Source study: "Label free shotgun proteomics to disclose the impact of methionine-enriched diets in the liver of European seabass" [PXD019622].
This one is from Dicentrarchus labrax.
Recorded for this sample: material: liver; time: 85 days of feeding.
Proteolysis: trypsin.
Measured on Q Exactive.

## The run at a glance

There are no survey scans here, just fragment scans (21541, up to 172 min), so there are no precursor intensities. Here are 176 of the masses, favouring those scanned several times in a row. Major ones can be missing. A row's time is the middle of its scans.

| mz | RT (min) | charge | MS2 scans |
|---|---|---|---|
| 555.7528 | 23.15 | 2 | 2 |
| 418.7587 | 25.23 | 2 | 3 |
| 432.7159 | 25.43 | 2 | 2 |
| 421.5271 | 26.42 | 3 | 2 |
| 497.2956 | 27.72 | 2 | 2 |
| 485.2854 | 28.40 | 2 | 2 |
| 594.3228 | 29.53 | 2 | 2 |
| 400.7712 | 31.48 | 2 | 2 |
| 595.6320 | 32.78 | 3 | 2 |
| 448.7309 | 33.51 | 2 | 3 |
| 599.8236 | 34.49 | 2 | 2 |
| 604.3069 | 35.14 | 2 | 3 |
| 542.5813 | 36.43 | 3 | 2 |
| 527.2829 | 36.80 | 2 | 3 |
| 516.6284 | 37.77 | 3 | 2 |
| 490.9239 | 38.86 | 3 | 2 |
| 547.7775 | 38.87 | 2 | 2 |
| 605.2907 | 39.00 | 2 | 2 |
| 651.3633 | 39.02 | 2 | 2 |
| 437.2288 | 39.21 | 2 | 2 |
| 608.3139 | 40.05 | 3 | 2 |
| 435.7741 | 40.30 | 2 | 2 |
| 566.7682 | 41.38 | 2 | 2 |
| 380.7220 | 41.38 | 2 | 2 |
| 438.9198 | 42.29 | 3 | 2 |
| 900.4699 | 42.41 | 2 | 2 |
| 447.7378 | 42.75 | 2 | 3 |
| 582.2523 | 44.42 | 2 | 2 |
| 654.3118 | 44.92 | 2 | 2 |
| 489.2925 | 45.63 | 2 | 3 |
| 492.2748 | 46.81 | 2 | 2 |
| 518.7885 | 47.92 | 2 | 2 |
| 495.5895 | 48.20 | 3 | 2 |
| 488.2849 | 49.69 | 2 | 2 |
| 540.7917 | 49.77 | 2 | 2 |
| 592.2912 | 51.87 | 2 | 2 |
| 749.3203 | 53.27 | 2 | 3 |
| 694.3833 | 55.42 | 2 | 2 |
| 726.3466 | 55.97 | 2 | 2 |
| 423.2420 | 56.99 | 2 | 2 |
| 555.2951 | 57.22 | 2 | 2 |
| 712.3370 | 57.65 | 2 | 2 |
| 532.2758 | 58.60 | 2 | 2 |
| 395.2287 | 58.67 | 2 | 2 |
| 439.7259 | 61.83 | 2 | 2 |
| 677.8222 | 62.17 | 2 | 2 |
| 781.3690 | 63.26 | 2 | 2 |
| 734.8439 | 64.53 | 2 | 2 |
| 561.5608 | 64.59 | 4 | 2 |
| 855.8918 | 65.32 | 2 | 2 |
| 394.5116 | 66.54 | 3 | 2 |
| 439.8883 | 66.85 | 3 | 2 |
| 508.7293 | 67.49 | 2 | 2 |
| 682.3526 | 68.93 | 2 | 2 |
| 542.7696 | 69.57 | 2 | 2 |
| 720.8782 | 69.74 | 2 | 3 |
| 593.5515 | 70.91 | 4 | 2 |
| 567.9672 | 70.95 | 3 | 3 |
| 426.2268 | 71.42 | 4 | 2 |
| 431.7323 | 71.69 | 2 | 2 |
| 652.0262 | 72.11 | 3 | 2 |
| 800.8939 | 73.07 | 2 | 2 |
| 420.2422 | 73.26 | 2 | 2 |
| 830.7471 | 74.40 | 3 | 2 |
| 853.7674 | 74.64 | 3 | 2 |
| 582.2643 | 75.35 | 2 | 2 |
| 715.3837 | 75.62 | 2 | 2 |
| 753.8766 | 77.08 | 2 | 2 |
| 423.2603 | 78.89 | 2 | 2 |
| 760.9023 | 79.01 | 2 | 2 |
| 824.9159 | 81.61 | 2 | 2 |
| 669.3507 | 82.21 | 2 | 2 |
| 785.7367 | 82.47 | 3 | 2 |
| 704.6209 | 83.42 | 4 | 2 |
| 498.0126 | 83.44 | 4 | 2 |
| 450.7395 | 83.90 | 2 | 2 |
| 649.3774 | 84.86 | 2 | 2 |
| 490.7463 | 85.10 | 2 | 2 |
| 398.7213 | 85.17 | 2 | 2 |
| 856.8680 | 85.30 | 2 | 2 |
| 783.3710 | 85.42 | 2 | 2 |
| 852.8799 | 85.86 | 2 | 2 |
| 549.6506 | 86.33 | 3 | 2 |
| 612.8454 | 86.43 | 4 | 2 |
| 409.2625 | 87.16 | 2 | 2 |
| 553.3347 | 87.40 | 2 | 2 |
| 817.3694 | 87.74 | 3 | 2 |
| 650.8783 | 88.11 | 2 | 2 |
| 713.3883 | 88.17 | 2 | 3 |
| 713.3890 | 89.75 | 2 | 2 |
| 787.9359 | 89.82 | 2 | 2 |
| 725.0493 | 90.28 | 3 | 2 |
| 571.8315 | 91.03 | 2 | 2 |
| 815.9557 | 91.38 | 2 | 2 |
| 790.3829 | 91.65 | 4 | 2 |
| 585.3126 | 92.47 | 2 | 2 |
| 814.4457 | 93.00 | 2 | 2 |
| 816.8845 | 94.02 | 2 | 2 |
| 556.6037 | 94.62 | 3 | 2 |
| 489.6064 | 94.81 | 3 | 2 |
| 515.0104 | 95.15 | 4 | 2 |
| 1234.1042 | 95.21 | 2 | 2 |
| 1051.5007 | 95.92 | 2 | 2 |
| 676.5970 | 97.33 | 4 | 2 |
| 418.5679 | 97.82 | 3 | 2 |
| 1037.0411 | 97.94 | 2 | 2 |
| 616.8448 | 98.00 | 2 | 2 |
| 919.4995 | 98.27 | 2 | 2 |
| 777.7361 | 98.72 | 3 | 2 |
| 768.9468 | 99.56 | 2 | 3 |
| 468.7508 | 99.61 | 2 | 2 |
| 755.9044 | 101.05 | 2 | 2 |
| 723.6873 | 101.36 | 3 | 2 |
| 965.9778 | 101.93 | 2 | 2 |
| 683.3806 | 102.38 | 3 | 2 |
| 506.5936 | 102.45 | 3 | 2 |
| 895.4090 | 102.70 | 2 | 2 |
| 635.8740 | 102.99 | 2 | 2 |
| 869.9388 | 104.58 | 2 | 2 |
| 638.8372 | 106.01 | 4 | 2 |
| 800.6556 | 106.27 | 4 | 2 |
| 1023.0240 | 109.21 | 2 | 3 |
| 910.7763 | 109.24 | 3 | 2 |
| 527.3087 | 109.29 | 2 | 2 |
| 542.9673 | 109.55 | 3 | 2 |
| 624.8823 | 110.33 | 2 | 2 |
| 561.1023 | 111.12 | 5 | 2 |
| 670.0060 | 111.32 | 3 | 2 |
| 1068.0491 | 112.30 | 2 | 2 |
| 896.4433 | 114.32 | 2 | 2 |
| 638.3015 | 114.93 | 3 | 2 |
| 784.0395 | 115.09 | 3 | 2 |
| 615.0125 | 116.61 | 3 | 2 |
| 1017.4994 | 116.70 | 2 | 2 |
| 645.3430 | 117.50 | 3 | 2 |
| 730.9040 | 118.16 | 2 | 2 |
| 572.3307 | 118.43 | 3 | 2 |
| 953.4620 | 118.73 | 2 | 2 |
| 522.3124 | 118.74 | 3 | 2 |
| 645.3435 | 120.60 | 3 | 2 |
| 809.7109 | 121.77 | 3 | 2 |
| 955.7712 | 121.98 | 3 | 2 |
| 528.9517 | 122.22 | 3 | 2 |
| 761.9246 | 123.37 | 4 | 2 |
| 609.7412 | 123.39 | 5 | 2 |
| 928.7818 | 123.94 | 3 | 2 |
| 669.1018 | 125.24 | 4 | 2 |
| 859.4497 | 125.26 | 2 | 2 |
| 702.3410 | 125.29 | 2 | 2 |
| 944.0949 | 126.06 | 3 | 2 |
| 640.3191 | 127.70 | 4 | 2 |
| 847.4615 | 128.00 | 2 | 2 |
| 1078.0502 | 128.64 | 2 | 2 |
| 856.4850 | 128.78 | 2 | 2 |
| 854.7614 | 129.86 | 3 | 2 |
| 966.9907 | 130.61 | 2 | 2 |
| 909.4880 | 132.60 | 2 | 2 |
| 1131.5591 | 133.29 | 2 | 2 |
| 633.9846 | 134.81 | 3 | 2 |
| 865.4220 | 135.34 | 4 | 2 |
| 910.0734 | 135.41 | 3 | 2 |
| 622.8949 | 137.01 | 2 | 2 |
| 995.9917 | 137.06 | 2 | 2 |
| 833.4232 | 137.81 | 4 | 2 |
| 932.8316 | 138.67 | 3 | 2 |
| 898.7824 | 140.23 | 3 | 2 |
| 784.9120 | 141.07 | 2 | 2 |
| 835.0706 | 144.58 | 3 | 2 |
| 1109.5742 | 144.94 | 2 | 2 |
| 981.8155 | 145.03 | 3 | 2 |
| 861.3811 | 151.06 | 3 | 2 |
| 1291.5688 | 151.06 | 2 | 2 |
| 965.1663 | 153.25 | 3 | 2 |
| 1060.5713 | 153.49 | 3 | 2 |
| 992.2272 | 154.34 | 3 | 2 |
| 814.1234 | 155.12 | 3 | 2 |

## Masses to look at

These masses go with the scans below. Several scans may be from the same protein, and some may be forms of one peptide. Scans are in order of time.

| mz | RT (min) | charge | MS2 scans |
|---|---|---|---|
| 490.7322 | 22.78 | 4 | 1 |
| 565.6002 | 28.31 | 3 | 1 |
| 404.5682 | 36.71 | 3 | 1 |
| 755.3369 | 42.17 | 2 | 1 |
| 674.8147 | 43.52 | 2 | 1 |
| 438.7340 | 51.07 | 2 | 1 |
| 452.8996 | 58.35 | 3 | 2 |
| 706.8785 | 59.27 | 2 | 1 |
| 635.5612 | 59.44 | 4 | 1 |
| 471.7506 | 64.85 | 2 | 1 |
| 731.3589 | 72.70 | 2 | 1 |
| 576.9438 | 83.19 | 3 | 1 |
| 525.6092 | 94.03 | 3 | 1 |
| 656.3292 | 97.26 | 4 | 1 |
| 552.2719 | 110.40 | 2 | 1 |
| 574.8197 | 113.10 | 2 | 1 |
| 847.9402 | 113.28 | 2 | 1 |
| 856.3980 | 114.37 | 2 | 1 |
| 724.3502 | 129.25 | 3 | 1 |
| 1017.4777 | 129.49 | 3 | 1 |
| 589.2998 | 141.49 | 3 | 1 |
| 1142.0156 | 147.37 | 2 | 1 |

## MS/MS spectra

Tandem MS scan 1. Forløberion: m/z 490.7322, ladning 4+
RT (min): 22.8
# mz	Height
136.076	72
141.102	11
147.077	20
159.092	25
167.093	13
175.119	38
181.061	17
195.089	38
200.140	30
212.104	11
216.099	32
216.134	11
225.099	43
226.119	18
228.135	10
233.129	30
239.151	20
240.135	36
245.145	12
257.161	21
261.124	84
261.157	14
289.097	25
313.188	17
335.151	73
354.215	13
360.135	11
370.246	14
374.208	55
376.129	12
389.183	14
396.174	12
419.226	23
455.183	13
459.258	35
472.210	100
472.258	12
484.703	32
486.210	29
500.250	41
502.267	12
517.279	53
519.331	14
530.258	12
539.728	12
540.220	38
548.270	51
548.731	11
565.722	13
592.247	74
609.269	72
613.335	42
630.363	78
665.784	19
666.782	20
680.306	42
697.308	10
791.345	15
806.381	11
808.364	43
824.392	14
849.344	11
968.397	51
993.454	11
Top hit: KQPYLFSQC(cam)QAHHC(cam)R (very high, 99%)
Identified fragments: 175.119 [y1 +R], 335.151 [y2 +C(cam)], 472.210 [y3 +H], 609.269 [y4 +H], 680.306 [y5 +A], 808.364 [y6 +Q], 968.397 [y7 +C(cam)], 484.703 [y7(2+)], 548.731 [y8(2+) +Q], 592.247 [y9(2+) +S], 665.784 [y10(2+) +F], 257.161 [b2 +KQ], 354.215 [b3 +P], 517.279 [b4 +Y], 630.363 [b5 +L], 455.183 [y3-NH3], 791.345 [y6-NH3], 396.174 [y6-NH3(2+)], 540.220 [y8-NH3(2+)], 239.151 [b2-H2O], 240.135 [b2-NH3], 500.250 [b4-NH3], 613.335 [b5-NH3], 216.099 [internal-SQ], 226.119 [internal-QP], 233.129 [internal-PY-CO], 261.124 [internal-PY], 289.097 [internal-QC(cam)], 360.135 [internal-C(cam)QA], 374.208 [internal-PYL], 376.129 [internal-SQC(cam)], 389.183 [internal-QPY], 502.267 [internal-QPYL], 136.076 [immonium Y]
Likely also present: NIIHGSDSVESANK/3 at m/z 490.91, with 228.135 [b2], 261.157 [y2], 419.226 [y4], 548.270 [y5], 824.392 [b8], 993.454 [y10]

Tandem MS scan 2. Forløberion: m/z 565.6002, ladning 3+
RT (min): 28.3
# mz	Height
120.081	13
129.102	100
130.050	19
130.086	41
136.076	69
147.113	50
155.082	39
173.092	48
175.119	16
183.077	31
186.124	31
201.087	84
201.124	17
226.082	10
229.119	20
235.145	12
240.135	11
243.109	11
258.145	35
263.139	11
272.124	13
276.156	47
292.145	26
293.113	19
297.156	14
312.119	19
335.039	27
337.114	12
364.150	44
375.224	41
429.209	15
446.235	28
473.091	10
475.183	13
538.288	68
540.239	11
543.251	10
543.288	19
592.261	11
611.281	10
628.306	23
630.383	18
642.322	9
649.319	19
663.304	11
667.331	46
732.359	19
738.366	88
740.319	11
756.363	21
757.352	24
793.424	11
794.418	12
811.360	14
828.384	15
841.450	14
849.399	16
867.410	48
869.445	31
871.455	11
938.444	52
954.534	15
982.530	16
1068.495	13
Top hit: GKENQAEAEAEYVEK (very high, 99%)
Identified fragments: 147.113 [y1 +K], 276.156 [y2 +E], 375.224 [y3 +V], 538.288 [y4 +Y], 667.331 [y5 +E], 738.366 [y6 +A], 867.410 [y7 +E], 938.444 [y8 +A], 186.124 [b2 +GK], 429.209 [b4 +EN], 628.306 [b6 +QA], 757.352 [b7 +E], 828.384 [b8 +A], 129.102 [y1-H2O], 130.086 [y1-NH3], 258.145 [y2-H2O], 649.319 [y5-H2O], 849.399 [y7-H2O], 297.156 [b3-H2O], 540.239 [b5-NH3], 611.281 [b6-NH3], 740.319 [b7-NH3], 811.360 [b8-NH3], 173.092 [internal-AE-CO], 183.077 [internal-AE-H2O], 201.087 [internal-AE], 201.124 [internal-VE-CO], 229.119 [internal-VE], 235.145 [internal-YV-CO], 243.109 [internal-NQ], 263.139 [internal-YV], 272.124 [internal-AEA], 293.113 [internal-EY], 364.150 [internal-AEY], 136.076 [immonium Y]
Likely also present: REQEVNLLK/2 at m/z 564.82, with 543.251 [b4], 642.322 [b5], 756.363 [b6], 869.445 [b7], 982.530 [b8]

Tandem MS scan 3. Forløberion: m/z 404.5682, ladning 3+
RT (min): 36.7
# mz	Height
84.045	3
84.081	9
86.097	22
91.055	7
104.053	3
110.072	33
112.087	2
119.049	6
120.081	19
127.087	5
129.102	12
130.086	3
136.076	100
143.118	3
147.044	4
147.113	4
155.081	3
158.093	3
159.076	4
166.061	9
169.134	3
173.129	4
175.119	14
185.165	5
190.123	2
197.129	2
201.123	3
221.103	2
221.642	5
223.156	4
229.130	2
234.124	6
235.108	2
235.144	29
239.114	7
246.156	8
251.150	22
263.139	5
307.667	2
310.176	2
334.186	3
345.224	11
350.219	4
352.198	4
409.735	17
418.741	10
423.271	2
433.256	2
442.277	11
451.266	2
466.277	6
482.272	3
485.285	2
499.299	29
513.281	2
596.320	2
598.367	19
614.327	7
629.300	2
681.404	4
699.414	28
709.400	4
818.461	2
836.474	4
Top hit: YVIHTVGPVAR (very high, 99%)
Identified fragments: 175.119 [y1 +R], 246.156 [y2 +A], 345.224 [y3 +V], 442.277 [y4 +P], 221.642 [y4(2+)], 499.299 [y5 +G], 598.367 [y6 +V], 699.414 [y7 +T], 836.474 [y8 +H], 418.741 [y8(2+)], 263.139 [b2 +YV], 513.281 [b4 +IH], 614.327 [b5 +T], 307.667 [b5(2+)], 158.093 [y1-NH3], 229.130 [y2-NH3], 482.272 [y5-NH3], 681.404 [y7-H2O], 818.461 [y8-H2O], 409.735 [y8-H2O(2+)], 466.277 [y9-H2O(2+)], 596.320 [b5-H2O], 235.144 [a2], 485.285 [a4], 127.087 [internal-GP-CO], 155.081 [internal-GP], 169.134 [internal-PV-CO], 173.129 [internal-TV-CO], 197.129 [internal-PV], 201.123 [internal-TV], 221.103 [internal-HT-H2O], 223.156 [internal-IH-CO], 239.114 [internal-HT], 251.150 [internal-IH], 334.186 [internal-IHT-H2O], 350.219 [internal-VIH], 352.198 [internal-IHT], 451.266 [internal-VIHT], 86.097 [immonium L/I], 110.072 [immonium H], 112.087 [immonium R-NH3], 136.076 [immonium Y]

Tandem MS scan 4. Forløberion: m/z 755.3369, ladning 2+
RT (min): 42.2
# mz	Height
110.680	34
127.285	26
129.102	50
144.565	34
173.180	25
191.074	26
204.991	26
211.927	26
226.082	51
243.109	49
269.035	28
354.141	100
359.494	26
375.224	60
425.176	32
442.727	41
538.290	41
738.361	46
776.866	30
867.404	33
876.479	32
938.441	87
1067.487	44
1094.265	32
Against scan 2, this peptide measures about 185.12 Da lighter. Shared peaks include scan 2's y3, y4, y6, y7 and y8.
Top hit: ENQAEAEAEYVEK (very high, 99%)
Identified fragments: 375.224 [y3 +VEK], 538.290 [y4 +Y], 738.361 [y6 +AE], 867.404 [y7 +E], 938.441 [y8 +A], 1067.487 [y9 +E], 129.102 [y1-H2O], 226.082 [b2-H2O], 354.141 [b3-H2O], 425.176 [b4-H2O], 243.109 [internal-NQ]

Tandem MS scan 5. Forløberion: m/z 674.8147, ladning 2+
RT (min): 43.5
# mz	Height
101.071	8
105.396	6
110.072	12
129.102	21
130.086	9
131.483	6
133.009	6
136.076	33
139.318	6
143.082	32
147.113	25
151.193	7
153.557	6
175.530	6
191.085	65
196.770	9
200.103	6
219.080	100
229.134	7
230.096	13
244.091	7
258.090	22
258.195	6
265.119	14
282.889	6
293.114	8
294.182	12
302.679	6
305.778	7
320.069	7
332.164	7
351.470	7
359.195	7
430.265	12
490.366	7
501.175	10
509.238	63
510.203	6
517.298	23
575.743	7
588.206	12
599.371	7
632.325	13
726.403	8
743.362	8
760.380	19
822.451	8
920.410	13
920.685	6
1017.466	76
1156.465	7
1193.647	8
Top hit: SMIPC(cam)QDSPSVK (very high, 99%)
Identified fragments: 147.113 [y1 +K], 430.265 [y4 +PSV], 517.298 [y5 +S], 632.325 [y6 +D], 760.380 [y7 +Q], 920.410 [y8 +C(cam)], 1017.466 [y9 +P], 509.238 [y9(2+)], 219.080 [b2 +SM], 332.164 [b3 +I], 129.102 [y1-H2O], 130.086 [y1-NH3], 743.362 [y7-NH3], 191.085 [a2], 230.096 [internal-PC(cam)-CO], 244.091 [internal-QD], 258.090 [internal-PC(cam)], 501.175 [internal-PC(cam)QD], 588.206 [internal-PC(cam)QDS], 101.071 [immonium Q]

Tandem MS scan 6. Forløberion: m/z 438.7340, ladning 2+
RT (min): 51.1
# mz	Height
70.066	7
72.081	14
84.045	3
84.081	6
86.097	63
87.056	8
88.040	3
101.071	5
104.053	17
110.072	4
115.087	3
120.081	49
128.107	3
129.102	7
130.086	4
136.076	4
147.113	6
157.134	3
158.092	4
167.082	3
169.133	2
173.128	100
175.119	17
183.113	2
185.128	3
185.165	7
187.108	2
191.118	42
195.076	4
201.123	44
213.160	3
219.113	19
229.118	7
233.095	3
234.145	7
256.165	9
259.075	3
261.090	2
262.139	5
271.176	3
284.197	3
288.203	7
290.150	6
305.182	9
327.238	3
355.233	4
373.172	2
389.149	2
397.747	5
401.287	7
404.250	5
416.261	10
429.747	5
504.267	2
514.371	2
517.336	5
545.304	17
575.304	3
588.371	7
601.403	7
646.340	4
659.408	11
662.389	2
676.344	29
Top hit: SLMEQLR (very high, 98%)
Identified fragments: 175.119 [y1 +R], 288.203 [y2 +L], 416.261 [y3 +Q], 545.304 [y4 +E], 676.344 [y5 +M], 201.123 [b2 +SL], 158.092 [y1-NH3], 271.176 [y2-NH3], 183.113 [b2-H2O], 173.128 [a2], 233.095 [internal-ME-CO], 261.090 [internal-ME], 389.149 [internal-MEQ], 84.045 [immonium E-H2O], 86.097 [immonium L/I], 101.071 [immonium Q], 104.053 [immonium M]
Likely also present: AFAALVASK/2 at m/z 439.26, with 147.113 [y1], 219.113 [b2], 234.145 [y2], 290.150 [b3], 305.182 [y3], 404.250 [y4], 517.336 [y5], 588.371 [y6], 659.408 [y7]

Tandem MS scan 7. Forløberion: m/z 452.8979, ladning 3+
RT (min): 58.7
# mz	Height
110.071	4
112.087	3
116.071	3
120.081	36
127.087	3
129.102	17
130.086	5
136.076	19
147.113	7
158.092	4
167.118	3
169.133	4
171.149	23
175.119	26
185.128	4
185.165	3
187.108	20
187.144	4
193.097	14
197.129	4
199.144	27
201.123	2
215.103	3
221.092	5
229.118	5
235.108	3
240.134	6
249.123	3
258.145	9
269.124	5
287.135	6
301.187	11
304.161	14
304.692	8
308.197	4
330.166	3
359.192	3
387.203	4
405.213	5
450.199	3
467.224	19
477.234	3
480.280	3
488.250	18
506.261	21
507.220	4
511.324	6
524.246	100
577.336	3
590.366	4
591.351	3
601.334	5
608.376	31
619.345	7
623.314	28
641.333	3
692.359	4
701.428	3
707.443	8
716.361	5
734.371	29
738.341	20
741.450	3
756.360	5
Top hit: KEFTIDVGYER (very high, 99%)
Identified fragments: 175.119 [y1 +R], 304.161 [y2 +E], 467.224 [y3 +Y], 524.246 [y4 +G], 623.314 [y5 +V], 738.341 [y6 +D], 258.145 [b2 +KE], 405.213 [b3 +F], 506.261 [b4 +T], 619.345 [b5 +I], 734.371 [b6 +D], 158.092 [y1-NH3], 287.135 [y2-NH3], 450.199 [y3-NH3], 507.220 [y4-NH3], 240.134 [b2-H2O], 387.203 [b3-H2O], 488.250 [b4-H2O], 601.334 [b5-H2O], 716.361 [b6-H2O], 591.351 [a5], 187.108 [internal-DV-CO], 193.097 [internal-GY-CO], 201.123 [internal-ID-CO], 215.103 [internal-DV], 221.092 [internal-GY], 229.118 [internal-ID], 249.123 [internal-FT], 330.166 [internal-TID], 477.234 [internal-FTID], 112.087 [immonium R-NH3], 120.081 [immonium F], 136.076 [immonium Y]
Likely also present: VVVPPLPGK/2 at m/z 453.29, with 147.113 [y1], 199.144 [b2], 301.187 [y3], 511.324 [y5], 608.376 [y6], 707.443 [y7]

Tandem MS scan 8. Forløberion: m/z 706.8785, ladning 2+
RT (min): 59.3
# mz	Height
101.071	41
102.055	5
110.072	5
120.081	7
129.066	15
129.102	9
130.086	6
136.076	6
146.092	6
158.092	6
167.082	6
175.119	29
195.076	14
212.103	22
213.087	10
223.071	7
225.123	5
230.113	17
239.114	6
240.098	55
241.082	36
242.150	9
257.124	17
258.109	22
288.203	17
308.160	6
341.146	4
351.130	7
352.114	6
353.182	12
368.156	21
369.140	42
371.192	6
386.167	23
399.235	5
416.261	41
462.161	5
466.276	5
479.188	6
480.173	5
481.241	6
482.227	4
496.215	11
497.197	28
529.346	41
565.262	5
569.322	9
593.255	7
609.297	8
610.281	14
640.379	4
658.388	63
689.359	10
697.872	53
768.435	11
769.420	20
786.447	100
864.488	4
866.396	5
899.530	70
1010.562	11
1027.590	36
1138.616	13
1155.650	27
Top hit: QEQQLQEIQLR (very high, 99%)
Identified fragments: 175.119 [y1 +R], 288.203 [y2 +L], 416.261 [y3 +Q], 529.346 [y4 +I], 658.388 [y5 +E], 786.447 [y6 +Q], 899.530 [y7 +L], 1027.590 [y8 +Q], 1155.650 [y9 +Q], 258.109 [b2 +QE], 386.167 [b3 +Q], 158.092 [y1-NH3], 399.235 [y3-NH3], 640.379 [y5-H2O], 768.435 [y6-H2O], 769.420 [y6-NH3], 1010.562 [y8-NH3], 1138.616 [y9-NH3], 569.322 [y9-H2O(2+)], 240.098 [b2-H2O], 241.082 [b2-NH3], 368.156 [b3-H2O], 369.140 [b3-NH3], 496.215 [b4-H2O], 497.197 [b4-NH3], 609.297 [b5-H2O], 610.281 [b5-NH3], 866.396 [b7-H2O], 101.071 [a1], 230.113 [a2], 697.872 [p-H2O(2+)], 242.150 [internal-QL], 257.124 [internal-QQ], 353.182 [internal-LQE-H2O], 371.192 [internal-LQE], 102.055 [immonium E]

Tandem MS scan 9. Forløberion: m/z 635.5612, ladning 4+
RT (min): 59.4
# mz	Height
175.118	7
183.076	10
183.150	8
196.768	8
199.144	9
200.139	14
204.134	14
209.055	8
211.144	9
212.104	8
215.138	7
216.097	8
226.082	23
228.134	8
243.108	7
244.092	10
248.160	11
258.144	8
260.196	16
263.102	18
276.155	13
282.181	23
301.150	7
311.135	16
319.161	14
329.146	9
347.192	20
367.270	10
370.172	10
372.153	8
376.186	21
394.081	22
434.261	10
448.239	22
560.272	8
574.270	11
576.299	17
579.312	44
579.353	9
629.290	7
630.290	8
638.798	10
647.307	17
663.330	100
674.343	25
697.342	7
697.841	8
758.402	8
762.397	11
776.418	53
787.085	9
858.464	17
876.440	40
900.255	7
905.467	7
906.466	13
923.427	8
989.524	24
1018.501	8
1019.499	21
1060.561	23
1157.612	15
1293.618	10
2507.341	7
Top hit: EAQAHKEELEQVQNELSQTAEK (very high, 99%)
Identified fragments: 276.155 [y2 +EK], 347.192 [y3 +A], 448.239 [y4 +T], 576.299 [y5 +Q], 663.330 [y6 +S], 776.418 [y7 +L], 1019.499 [y9 +NE], 329.146 [b3 +EAQ], 923.427 [b8], 1293.618 [b11 +LEQ], 647.307 [b11(2+)], 258.144 [y2-H2O], 758.402 [y7-H2O], 183.076 [b2-H2O], 311.135 [b3-H2O], 1018.501 [b9-H2O], 574.270 [b10-H2O(2+)], 638.798 [b11-NH3(2+)], 301.150 [a3], 372.153 [internal-QNE]
Likely also present: IPAINVNDSVTK/2 at m/z 635.86, with 211.144 [b2], 248.160 [y2], 282.181 [b3], 434.261 [y4], 762.397 [y7], 876.440 [y8], 989.524 [y9], 1060.561 [y10], 1157.612 [y11]

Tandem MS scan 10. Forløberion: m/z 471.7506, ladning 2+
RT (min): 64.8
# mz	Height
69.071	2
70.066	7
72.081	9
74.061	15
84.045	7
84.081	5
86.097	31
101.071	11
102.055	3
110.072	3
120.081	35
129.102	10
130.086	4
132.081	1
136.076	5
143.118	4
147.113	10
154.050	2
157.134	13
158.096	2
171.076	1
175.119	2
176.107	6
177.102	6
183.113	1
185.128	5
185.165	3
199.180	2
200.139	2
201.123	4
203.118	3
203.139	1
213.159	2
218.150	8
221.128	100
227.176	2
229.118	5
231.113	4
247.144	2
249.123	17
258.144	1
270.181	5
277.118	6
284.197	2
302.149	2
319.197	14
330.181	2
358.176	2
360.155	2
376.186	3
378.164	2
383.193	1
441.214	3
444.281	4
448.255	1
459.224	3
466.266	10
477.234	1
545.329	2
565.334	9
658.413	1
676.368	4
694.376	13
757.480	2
Top hit: TFEVFTAK (very high, 99%)
Identified fragments: 147.113 [y1 +K], 218.150 [y2 +A], 319.197 [y3 +T], 466.266 [y4 +F], 565.334 [y5 +V], 694.376 [y6 +E], 249.123 [b2 +TF], 378.164 [b3 +E], 477.234 [b4 +V], 129.102 [y1-H2O], 130.086 [y1-NH3], 200.139 [y2-H2O], 201.123 [y2-NH3], 448.255 [y4-H2O], 676.368 [y6-H2O], 231.113 [b2-H2O], 360.155 [b3-H2O], 459.224 [b4-H2O], 74.061 [a1], 221.128 [a2], 229.118 [internal-EV], 247.144 [internal-VF], 277.118 [internal-FE], 358.176 [internal-FEV-H2O], 376.186 [internal-FEV], 72.081 [immonium V], 84.045 [immonium E-H2O], 84.081 [immonium K-NH3], 102.055 [immonium E], 120.081 [immonium F]

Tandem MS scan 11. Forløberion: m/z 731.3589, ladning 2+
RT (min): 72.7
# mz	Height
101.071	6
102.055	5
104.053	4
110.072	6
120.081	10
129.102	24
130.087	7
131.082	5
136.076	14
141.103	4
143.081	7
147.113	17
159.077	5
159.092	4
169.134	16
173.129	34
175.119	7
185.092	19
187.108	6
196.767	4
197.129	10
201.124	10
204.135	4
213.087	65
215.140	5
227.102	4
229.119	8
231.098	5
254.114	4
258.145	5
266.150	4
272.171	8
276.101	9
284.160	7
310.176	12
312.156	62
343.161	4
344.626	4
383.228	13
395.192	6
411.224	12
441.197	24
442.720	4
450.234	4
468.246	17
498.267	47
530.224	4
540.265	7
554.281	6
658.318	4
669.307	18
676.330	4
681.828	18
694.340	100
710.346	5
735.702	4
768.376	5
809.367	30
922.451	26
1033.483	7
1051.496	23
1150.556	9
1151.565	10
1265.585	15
Top hit: VPDVEIDPEGTYK (very high, 99%)
Identified fragments: 147.113 [y1 +K], 310.176 [y2 +Y], 468.246 [y4 +GT], 694.340 [y6 +PE], 809.367 [y7 +D], 922.451 [y8 +I], 1150.556 [y10 +VE], 1265.585 [y11 +D], 681.828 [y12(2+) +P], 197.129 [b2 +VP], 312.156 [b3 +D], 411.224 [b4 +V], 540.265 [b5 +E], 768.376 [b7 +ID], 1051.496 [b10 +PEG], 129.102 [y1-H2O], 130.087 [y1-NH3], 450.234 [y4-H2O], 676.330 [y6-H2O], 1033.483 [b10-H2O], 169.134 [a2], 284.160 [a3], 383.228 [a4], 131.082 [internal-GT-CO], 159.077 [internal-GT], 185.092 [internal-PD-CO], 201.124 [internal-VE-CO], 213.087 [internal-PD], 227.102 [internal-PE], 229.119 [internal-VE], 441.197 [internal-PDVE], 554.281 [internal-PDVEI], 669.307 [internal-PDVEID], 102.055 [immonium E], 136.076 [immonium Y], 1151.565 [y10 13C]

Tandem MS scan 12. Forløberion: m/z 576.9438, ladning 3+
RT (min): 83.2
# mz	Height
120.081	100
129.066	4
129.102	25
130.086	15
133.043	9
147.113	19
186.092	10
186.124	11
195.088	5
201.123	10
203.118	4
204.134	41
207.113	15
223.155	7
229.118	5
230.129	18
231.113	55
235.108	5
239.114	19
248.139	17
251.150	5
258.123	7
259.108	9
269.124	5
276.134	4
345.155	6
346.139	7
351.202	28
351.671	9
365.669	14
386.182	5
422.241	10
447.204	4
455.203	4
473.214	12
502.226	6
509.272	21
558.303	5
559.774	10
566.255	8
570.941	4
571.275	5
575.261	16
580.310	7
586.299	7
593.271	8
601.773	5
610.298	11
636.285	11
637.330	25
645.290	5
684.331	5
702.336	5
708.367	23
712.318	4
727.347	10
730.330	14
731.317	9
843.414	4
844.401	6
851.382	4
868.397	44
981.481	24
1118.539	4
Top hit: QFSFTHIC(cam)AGASAFGK (very high, 99%)
Identified fragments: 147.113 [y1 +K], 204.134 [y2 +G], 351.202 [y3 +F], 422.241 [y4 +A], 509.272 [y5 +S], 580.310 [y6 +A], 637.330 [y7 +G], 708.367 [y8 +A], 868.397 [y9 +C(cam)], 981.481 [y10 +I], 1118.539 [y11 +H], 559.774 [y11(2+)], 610.298 [y12(2+) +T], 727.347 [y14(2+) +SF], 276.134 [b2 +QF], 575.261 [b10(2+)], 129.102 [y1-H2O], 130.086 [y1-NH3], 186.124 [y2-H2O], 258.123 [b2-H2O], 259.108 [b2-NH3], 345.155 [b3-H2O], 346.139 [b3-NH3], 593.271 [b5-H2O], 730.330 [b6-H2O], 731.317 [b6-NH3], 365.669 [b6-H2O(2+)], 843.414 [b7-H2O], 844.401 [b7-NH3], 502.226 [b8-H2O(2+)], 566.255 [b10-H2O(2+)], 601.773 [b11-H2O(2+)], 645.290 [b12-H2O(2+)], 248.139 [a2], 570.941 [p-H2O(3+)], 129.066 [internal-AG], 207.113 [internal-FS-CO], 223.155 [internal-HI-CO], 235.108 [internal-FS], 239.114 [internal-TH], 251.150 [internal-HI], 386.182 [internal-FTH], 473.214 [internal-SFTH], 120.081 [immonium F], 133.043 [immonium C(cam)], 571.275 [p-H2O(3+) 13C]

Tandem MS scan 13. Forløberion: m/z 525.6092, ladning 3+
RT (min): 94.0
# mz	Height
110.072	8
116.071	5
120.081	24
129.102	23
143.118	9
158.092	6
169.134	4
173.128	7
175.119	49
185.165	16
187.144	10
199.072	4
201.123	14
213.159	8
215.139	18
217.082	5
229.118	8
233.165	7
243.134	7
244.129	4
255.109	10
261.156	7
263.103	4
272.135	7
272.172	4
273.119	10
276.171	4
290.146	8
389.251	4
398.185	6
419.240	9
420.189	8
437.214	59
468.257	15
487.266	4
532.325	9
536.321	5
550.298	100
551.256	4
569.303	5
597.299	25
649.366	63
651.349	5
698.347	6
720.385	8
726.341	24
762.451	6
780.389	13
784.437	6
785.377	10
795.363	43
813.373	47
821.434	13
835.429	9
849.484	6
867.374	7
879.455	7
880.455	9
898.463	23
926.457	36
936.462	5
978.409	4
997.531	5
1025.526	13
Top hit: DRPVEESLVLFDR (very high, 99%)
Identified fragments: 175.119 [y1 +R], 290.146 [y2 +D], 437.214 [y3 +F], 550.298 [y4 +L], 649.366 [y5 +V], 762.451 [y6 +L], 849.484 [y7 +S], 487.266 [y12(3+)], 272.135 [b2 +DR], 468.257 [b4 +PV], 597.299 [b5 +E], 726.341 [b6 +E], 813.373 [b7 +S], 926.457 [b8 +L], 1025.526 [b9 +V], 158.092 [y1-NH3], 273.119 [y2-NH3], 420.189 [y3-NH3], 255.109 [b2-NH3], 795.363 [b7-H2O], 398.185 [b7-H2O(2+)], 569.303 [a5], 698.347 [a6], 785.377 [a7], 898.463 [a8], 997.531 [a9], 173.128 [internal-SL-CO], 185.165 [internal-LV-CO], 199.072 [internal-ES-H2O], 201.123 [internal-SL], 213.159 [internal-LV], 217.082 [internal-ES], 229.118 [internal-VE], 263.103 [internal-FD], 120.081 [immonium F]

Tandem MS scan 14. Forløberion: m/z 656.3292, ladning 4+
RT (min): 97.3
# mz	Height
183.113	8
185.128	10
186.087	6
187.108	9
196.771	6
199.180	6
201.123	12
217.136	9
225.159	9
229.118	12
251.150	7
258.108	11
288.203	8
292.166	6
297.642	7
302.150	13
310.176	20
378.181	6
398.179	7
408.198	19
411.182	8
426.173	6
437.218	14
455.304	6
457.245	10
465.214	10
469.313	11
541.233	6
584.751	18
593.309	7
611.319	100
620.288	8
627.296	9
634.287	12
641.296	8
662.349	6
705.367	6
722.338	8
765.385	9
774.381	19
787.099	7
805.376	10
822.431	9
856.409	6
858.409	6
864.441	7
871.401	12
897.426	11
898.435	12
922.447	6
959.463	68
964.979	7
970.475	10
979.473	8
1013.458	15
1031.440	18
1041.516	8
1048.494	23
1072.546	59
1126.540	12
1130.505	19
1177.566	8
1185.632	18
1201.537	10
Top hit: VAVSGGSHGGFLAC(cam)HLIGQYPGFYK (high, 90%)
Identified fragments: 310.176 [y2 +YK], 457.245 [y3 +F], 611.319 [y5 +PG], 774.381 [y6 +Y], 959.463 [y8 +GQ], 1072.546 [y9 +I], 1185.632 [y10 +L], 292.166 [y2-H2O], 302.150 [internal-PGF], 411.182 [internal-C(cam)HL], 465.214 [internal-YPGF]

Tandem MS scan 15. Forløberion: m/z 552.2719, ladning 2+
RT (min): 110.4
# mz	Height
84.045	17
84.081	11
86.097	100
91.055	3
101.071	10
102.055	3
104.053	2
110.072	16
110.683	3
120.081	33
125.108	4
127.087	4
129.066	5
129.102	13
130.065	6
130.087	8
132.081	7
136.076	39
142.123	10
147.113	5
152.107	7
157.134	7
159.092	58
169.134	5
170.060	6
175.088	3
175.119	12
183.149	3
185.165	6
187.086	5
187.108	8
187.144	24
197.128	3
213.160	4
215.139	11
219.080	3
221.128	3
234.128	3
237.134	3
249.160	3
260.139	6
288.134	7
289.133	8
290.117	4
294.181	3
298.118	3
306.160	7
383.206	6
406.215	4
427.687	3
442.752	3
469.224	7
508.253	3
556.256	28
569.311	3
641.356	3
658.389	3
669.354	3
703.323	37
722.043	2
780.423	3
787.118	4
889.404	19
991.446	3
Top hit: LTWFSYMR (very high, 99%)
Identified fragments: 175.119 [y1 +R], 306.160 [y2 +M], 469.224 [y3 +Y], 556.256 [y4 +S], 703.323 [y5 +F], 889.404 [y6 +W], 215.139 [b2 +LT], 289.133 [y2-NH3], 197.128 [b2-H2O], 383.206 [b3-H2O], 187.144 [a2], 260.139 [internal-TW-CO], 288.134 [internal-TW], 86.097 [immonium L/I], 104.053 [immonium M], 120.081 [immonium F], 136.076 [immonium Y], 159.092 [immonium W]

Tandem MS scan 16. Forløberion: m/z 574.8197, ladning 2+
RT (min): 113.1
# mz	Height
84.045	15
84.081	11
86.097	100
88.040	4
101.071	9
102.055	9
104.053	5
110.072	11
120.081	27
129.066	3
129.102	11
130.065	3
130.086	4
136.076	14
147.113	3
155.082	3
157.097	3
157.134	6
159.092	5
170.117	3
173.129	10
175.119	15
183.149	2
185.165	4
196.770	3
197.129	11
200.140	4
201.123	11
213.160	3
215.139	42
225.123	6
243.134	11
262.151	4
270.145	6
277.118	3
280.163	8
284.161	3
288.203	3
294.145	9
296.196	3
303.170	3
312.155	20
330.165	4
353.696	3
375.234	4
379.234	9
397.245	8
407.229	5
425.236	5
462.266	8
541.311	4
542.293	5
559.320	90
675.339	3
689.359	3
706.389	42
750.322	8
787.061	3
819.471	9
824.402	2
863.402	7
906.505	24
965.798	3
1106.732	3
Top hit: ELSLFPSLSR (very high, 99%)
Identified fragments: 175.119 [y1 +R], 262.151 [y2 +S], 375.234 [y3 +L], 462.266 [y4 +S], 559.320 [y5 +P], 280.163 [y5(2+)], 706.389 [y6 +F], 353.696 [y6(2+)], 819.471 [y7 +L], 906.505 [y8 +S], 243.134 [b2 +EL], 330.165 [b3 +S], 541.311 [y5-H2O], 542.293 [y5-NH3], 689.359 [y6-NH3], 225.123 [b2-H2O], 312.155 [b3-H2O], 425.236 [b4-H2O], 102.055 [a1], 215.139 [a2], 173.129 [internal-LS-CO], 201.123 [internal-LS], 84.045 [immonium E-H2O], 86.097 [immonium L/I], 120.081 [immonium F]

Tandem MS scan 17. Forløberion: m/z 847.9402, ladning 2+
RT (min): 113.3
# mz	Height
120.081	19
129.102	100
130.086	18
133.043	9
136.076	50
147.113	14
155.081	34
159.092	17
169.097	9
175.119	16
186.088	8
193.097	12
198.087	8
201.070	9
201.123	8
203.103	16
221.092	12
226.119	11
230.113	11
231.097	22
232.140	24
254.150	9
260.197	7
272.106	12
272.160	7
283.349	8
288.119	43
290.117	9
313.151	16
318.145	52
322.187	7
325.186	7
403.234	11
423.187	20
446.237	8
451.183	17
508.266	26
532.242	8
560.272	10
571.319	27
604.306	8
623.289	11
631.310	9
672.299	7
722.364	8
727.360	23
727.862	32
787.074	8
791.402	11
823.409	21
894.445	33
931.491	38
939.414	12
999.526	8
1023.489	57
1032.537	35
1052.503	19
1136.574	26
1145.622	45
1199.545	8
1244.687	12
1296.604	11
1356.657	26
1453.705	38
Top hit: TEGYVITPNTMDLLK (very high, 99%)
Identified fragments: 147.113 [y1 +K], 260.197 [y2 +L], 931.491 [y8], 1032.537 [y9 +T], 1145.622 [y10 +I], 1244.687 [y11 +V], 231.097 [b2 +TE], 288.119 [b3 +G], 451.183 [b4 +Y], 129.102 [y1-H2O], 130.086 [y1-NH3], 532.242 [b5-H2O], 203.103 [a2], 423.187 [a4], 313.151 [internal-TPN], 672.299 [internal-PNTMDL], 136.076 [immonium Y]

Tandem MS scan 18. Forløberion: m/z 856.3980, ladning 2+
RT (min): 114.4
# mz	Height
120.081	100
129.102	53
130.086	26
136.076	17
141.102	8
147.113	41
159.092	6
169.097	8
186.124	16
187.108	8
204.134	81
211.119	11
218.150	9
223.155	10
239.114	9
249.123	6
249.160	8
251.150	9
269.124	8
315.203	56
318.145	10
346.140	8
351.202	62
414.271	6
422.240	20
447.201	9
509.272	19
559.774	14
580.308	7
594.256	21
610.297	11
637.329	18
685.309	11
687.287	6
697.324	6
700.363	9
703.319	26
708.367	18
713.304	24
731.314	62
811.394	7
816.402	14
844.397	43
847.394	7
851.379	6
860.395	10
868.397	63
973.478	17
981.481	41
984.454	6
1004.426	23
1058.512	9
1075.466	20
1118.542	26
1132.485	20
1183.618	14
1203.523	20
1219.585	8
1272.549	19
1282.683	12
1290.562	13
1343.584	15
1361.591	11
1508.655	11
Against scan 12, the neutral mass is about 17.03 Da lighter. The peaks in common include scan 12's y6, y7, y8, y9, y10, y11, y11(2+) and y12(2+).
Top hit: (pyro)-QFSFTHIC(cam)AGASAFGK (very high, 99%)
Identified fragments: 147.113 [y1 +K], 204.134 [y2 +G], 351.202 [y3 +F], 422.240 [y4 +A], 509.272 [y5 +S], 580.308 [y6 +A], 637.329 [y7 +G], 708.367 [y8 +A], 868.397 [y9 +C(cam)], 981.481 [y10 +I], 1118.542 [y11 +H], 559.774 [y11(2+)], 1219.585 [y12 +T], 610.297 [y12(2+)], 346.140 [b3 +(pyro)-QFS], 594.256 [b5 +FT], 731.314 [b6 +H], 844.397 [b7 +I], 1004.426 [b8 +C(cam)], 1075.466 [b9 +A], 1132.485 [b10 +G], 1203.523 [b11 +A], 1290.562 [b12 +S], 1361.591 [b13 +A], 1508.655 [b14 +F], 129.102 [y1-H2O], 130.086 [y1-NH3], 186.124 [y2-H2O], 187.108 [y2-NH3], 713.304 [b6-H2O], 1272.549 [b12-H2O], 1343.584 [b13-H2O], 318.145 [a3], 703.319 [a6], 816.402 [a7], 847.394 [p-H2O(2+)], 211.119 [internal-TH-CO], 223.155 [internal-HI-CO], 239.114 [internal-TH], 249.123 [internal-FT], 251.150 [internal-HI], 120.081 [immonium F]

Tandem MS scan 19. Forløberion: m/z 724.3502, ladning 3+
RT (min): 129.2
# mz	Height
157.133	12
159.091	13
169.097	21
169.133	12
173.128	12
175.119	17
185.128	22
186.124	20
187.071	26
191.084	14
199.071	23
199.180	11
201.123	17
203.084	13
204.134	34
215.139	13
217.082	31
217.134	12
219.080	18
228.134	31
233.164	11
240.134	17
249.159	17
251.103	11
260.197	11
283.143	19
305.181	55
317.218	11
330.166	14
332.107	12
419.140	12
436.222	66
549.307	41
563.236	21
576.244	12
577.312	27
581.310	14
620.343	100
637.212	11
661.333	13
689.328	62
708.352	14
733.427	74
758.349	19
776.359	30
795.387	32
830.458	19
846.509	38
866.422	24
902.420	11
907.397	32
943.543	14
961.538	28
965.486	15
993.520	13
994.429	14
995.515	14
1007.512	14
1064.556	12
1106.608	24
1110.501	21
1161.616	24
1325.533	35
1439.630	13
Top hit: KADC(cam)TISMSDTDLLALMTGK (very high, 99%)
Identified fragments: 204.134 [y2 +GK], 305.181 [y3 +T], 436.222 [y4 +M], 549.307 [y5 +L], 620.343 [y6 +A], 733.427 [y7 +L], 846.509 [y8 +L], 961.538 [y9 +D], 576.244 [b5], 689.328 [b6 +I], 776.359 [b7 +S], 907.397 [b8 +M], 994.429 [b9 +S], 1325.533 [b12 +DTD], 186.124 [y2-H2O], 758.349 [b7-H2O], 661.333 [a6], 157.133 [internal-LA-CO], 173.128 [internal-IS-CO], 185.128 [internal-LA], 187.071 [internal-AD], 191.084 [internal-SM-CO], 199.071 [internal-DT-H2O], 201.123 [internal-IS], 215.139 [internal-TI], 217.082 [internal-DT], 219.080 [internal-SM], 330.166 [internal-TDL], 332.107 [internal-DTD], 419.140 [internal-SDTD]

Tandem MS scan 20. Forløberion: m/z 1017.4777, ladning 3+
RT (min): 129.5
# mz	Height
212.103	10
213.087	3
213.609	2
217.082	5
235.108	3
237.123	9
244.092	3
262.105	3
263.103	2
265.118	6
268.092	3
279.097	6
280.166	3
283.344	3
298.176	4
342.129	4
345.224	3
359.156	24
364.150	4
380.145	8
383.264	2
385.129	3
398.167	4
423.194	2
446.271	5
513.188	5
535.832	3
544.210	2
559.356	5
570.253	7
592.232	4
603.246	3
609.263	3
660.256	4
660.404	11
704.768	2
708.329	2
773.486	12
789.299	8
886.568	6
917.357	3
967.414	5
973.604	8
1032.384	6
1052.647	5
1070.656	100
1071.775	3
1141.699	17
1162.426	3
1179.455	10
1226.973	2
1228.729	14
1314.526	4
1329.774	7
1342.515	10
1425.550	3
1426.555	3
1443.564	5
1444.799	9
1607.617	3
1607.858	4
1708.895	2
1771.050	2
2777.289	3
Top hit: SC(cam)HQFEQDFYTYDTSAPSILTLTAVR (very high, 99%)
Identified fragments: 345.224 [y3 +AVR], 446.271 [y4 +T], 559.356 [y5 +L], 660.404 [y6 +T], 773.486 [y7 +L], 886.568 [y8 +I], 973.604 [y9 +S], 1070.656 [y10 +P], 535.832 [y10(2+)], 1141.699 [y11 +A], 1228.729 [y12 +S], 1329.774 [y13 +T], 1444.799 [y14 +D], 1607.858 [y15 +Y], 385.129 [b3 +SC(cam)H], 513.188 [b4 +Q], 660.256 [b5 +F], 789.299 [b6 +E], 917.357 [b7 +Q], 1032.384 [b8 +D], 1179.455 [b9 +F], 1342.515 [b10 +Y], 1443.564 [b11 +T], 1052.647 [y10-H2O], 1162.426 [b9-NH3], 1425.550 [b11-H2O], 1314.526 [a10], 217.082 [internal-DT], 235.108 [internal-DF-CO], 237.123 [internal-YT-CO], 244.092 [internal-QD], 263.103 [internal-DF], 265.118 [internal-YT], 279.097 [internal-YD], 280.166 [internal-PSI-H2O], 298.176 [internal-PSI], 380.145 [internal-TYD], 1426.555 [b11-H2O 13C]

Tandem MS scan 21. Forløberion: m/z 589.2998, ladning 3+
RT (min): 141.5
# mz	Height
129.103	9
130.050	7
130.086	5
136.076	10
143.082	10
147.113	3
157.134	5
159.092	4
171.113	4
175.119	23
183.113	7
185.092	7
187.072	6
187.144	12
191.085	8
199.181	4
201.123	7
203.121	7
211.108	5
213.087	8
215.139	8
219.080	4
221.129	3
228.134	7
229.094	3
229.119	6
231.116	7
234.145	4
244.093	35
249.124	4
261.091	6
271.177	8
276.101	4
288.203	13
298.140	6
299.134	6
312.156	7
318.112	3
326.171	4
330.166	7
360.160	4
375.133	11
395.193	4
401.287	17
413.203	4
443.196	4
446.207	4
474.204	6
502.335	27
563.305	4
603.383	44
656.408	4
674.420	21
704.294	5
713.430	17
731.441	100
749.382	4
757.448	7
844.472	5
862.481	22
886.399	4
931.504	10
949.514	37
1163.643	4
Top hit: unknown

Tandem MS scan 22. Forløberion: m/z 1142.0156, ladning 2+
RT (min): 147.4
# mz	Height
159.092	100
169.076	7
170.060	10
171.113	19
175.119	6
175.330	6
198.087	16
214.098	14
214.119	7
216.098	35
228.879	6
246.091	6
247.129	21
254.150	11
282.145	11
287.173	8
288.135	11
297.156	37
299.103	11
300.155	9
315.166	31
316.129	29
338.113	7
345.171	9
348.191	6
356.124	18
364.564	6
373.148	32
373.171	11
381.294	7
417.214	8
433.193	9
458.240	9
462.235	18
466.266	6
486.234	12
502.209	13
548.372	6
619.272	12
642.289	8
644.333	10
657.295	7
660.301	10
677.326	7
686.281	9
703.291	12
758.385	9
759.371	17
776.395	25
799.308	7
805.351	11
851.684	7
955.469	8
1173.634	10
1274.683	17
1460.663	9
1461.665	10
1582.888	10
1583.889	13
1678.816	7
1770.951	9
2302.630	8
Top hit: none found

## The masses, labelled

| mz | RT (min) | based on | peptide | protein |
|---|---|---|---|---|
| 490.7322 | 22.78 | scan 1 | KQPYLFSQC(cam)QAHHC(cam)R | lta4h |
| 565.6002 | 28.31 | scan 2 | GKENQAEAEAEYVEK | pccb |
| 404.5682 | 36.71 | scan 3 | YVIHTVGPVAR | macrod2 |
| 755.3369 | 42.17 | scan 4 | ENQAEAEAEYVEK | pccb |
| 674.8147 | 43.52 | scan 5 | SMIPC(cam)QDSPSVK | lta4h |
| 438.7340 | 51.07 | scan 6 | SLMEQLR | Glutamine--tRNA ligase (A0A8C4GPJ8) |
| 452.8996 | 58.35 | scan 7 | KEFTIDVGYER | Actin-related protein 3 (A0A8C4HAY6) |
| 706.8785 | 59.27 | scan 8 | QEQQLQEIQLR | nomo |
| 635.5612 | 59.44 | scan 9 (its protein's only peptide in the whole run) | EAQAHKEELEQVQNELSQTAEK | Ribosome binding protein 1a (A0A8C4D7X6) (rests on one peptide) |
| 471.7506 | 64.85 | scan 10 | TFEVFTAK | CYTB |
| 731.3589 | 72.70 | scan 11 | VPDVEIDPEGTYK | si:dkey-51e6.1 |
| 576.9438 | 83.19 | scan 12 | QFSFTHIC(cam)AGASAFGK | etfa |
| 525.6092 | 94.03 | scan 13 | DRPVEESLVLFDR | Glutamine--tRNA ligase (A0A8C4GPJ8) |
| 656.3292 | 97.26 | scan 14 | VAVSGGSHGGFLAC(cam)HLIGQYPGFYK | acylaminoacyl-peptidase (A0A8C4H2E9) |
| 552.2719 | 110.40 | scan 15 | LTWFSYMR | cant1a |
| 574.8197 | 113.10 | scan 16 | ELSLFPSLSR | acylaminoacyl-peptidase (A0A8C4H2E9) |
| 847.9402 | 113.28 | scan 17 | TEGYVITPNTMDLLK | Glutamine--tRNA ligase (A0A8C4GPJ8) |
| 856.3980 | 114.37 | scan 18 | (pyro)-QFSFTHIC(cam)AGASAFGK | etfa |
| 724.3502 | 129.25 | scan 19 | KADC(cam)TISMSDTDLLALMTGK | scp2b |
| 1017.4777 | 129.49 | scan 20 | SC(cam)HQFEQDFYTYDTSAPSILTLTAVR | nomo |
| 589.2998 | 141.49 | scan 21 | unlabelled | - |
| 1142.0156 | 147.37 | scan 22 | unlabelled | - |

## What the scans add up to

- Scans 1 and 5: 2 peptides of Leukotriene A(4) hydrolase (lta4h, A0A8P4G1J4). These scans cover residues 125-151 of its 615 residues.
- Scans 2 and 4: 2 peptides of Propionyl-CoA carboxylase beta chain, mitochondrial (pccb, A0A8C4H9D3). These scans cover residues 496-510 of its 560 residues.
- Scans 6, 13 and 17: 3 peptides of Glutamine--tRNA ligase (A0A8C4GPJ8). These scans cover residues 221-227, 242-256 and 379-391 of its 779 residues.
- Scans 8 and 20: 2 peptides of Nodal modulator 1 (nomo, A0A8C4IBJ2). These scans cover residues 638-663 and 705-715 of its 1221 residues.
- Scans 14 and 16: 2 peptides of acylaminoacyl-peptidase (A0A8C4H2E9). These scans cover residues 18-27 and 569-593 of its 720 residues.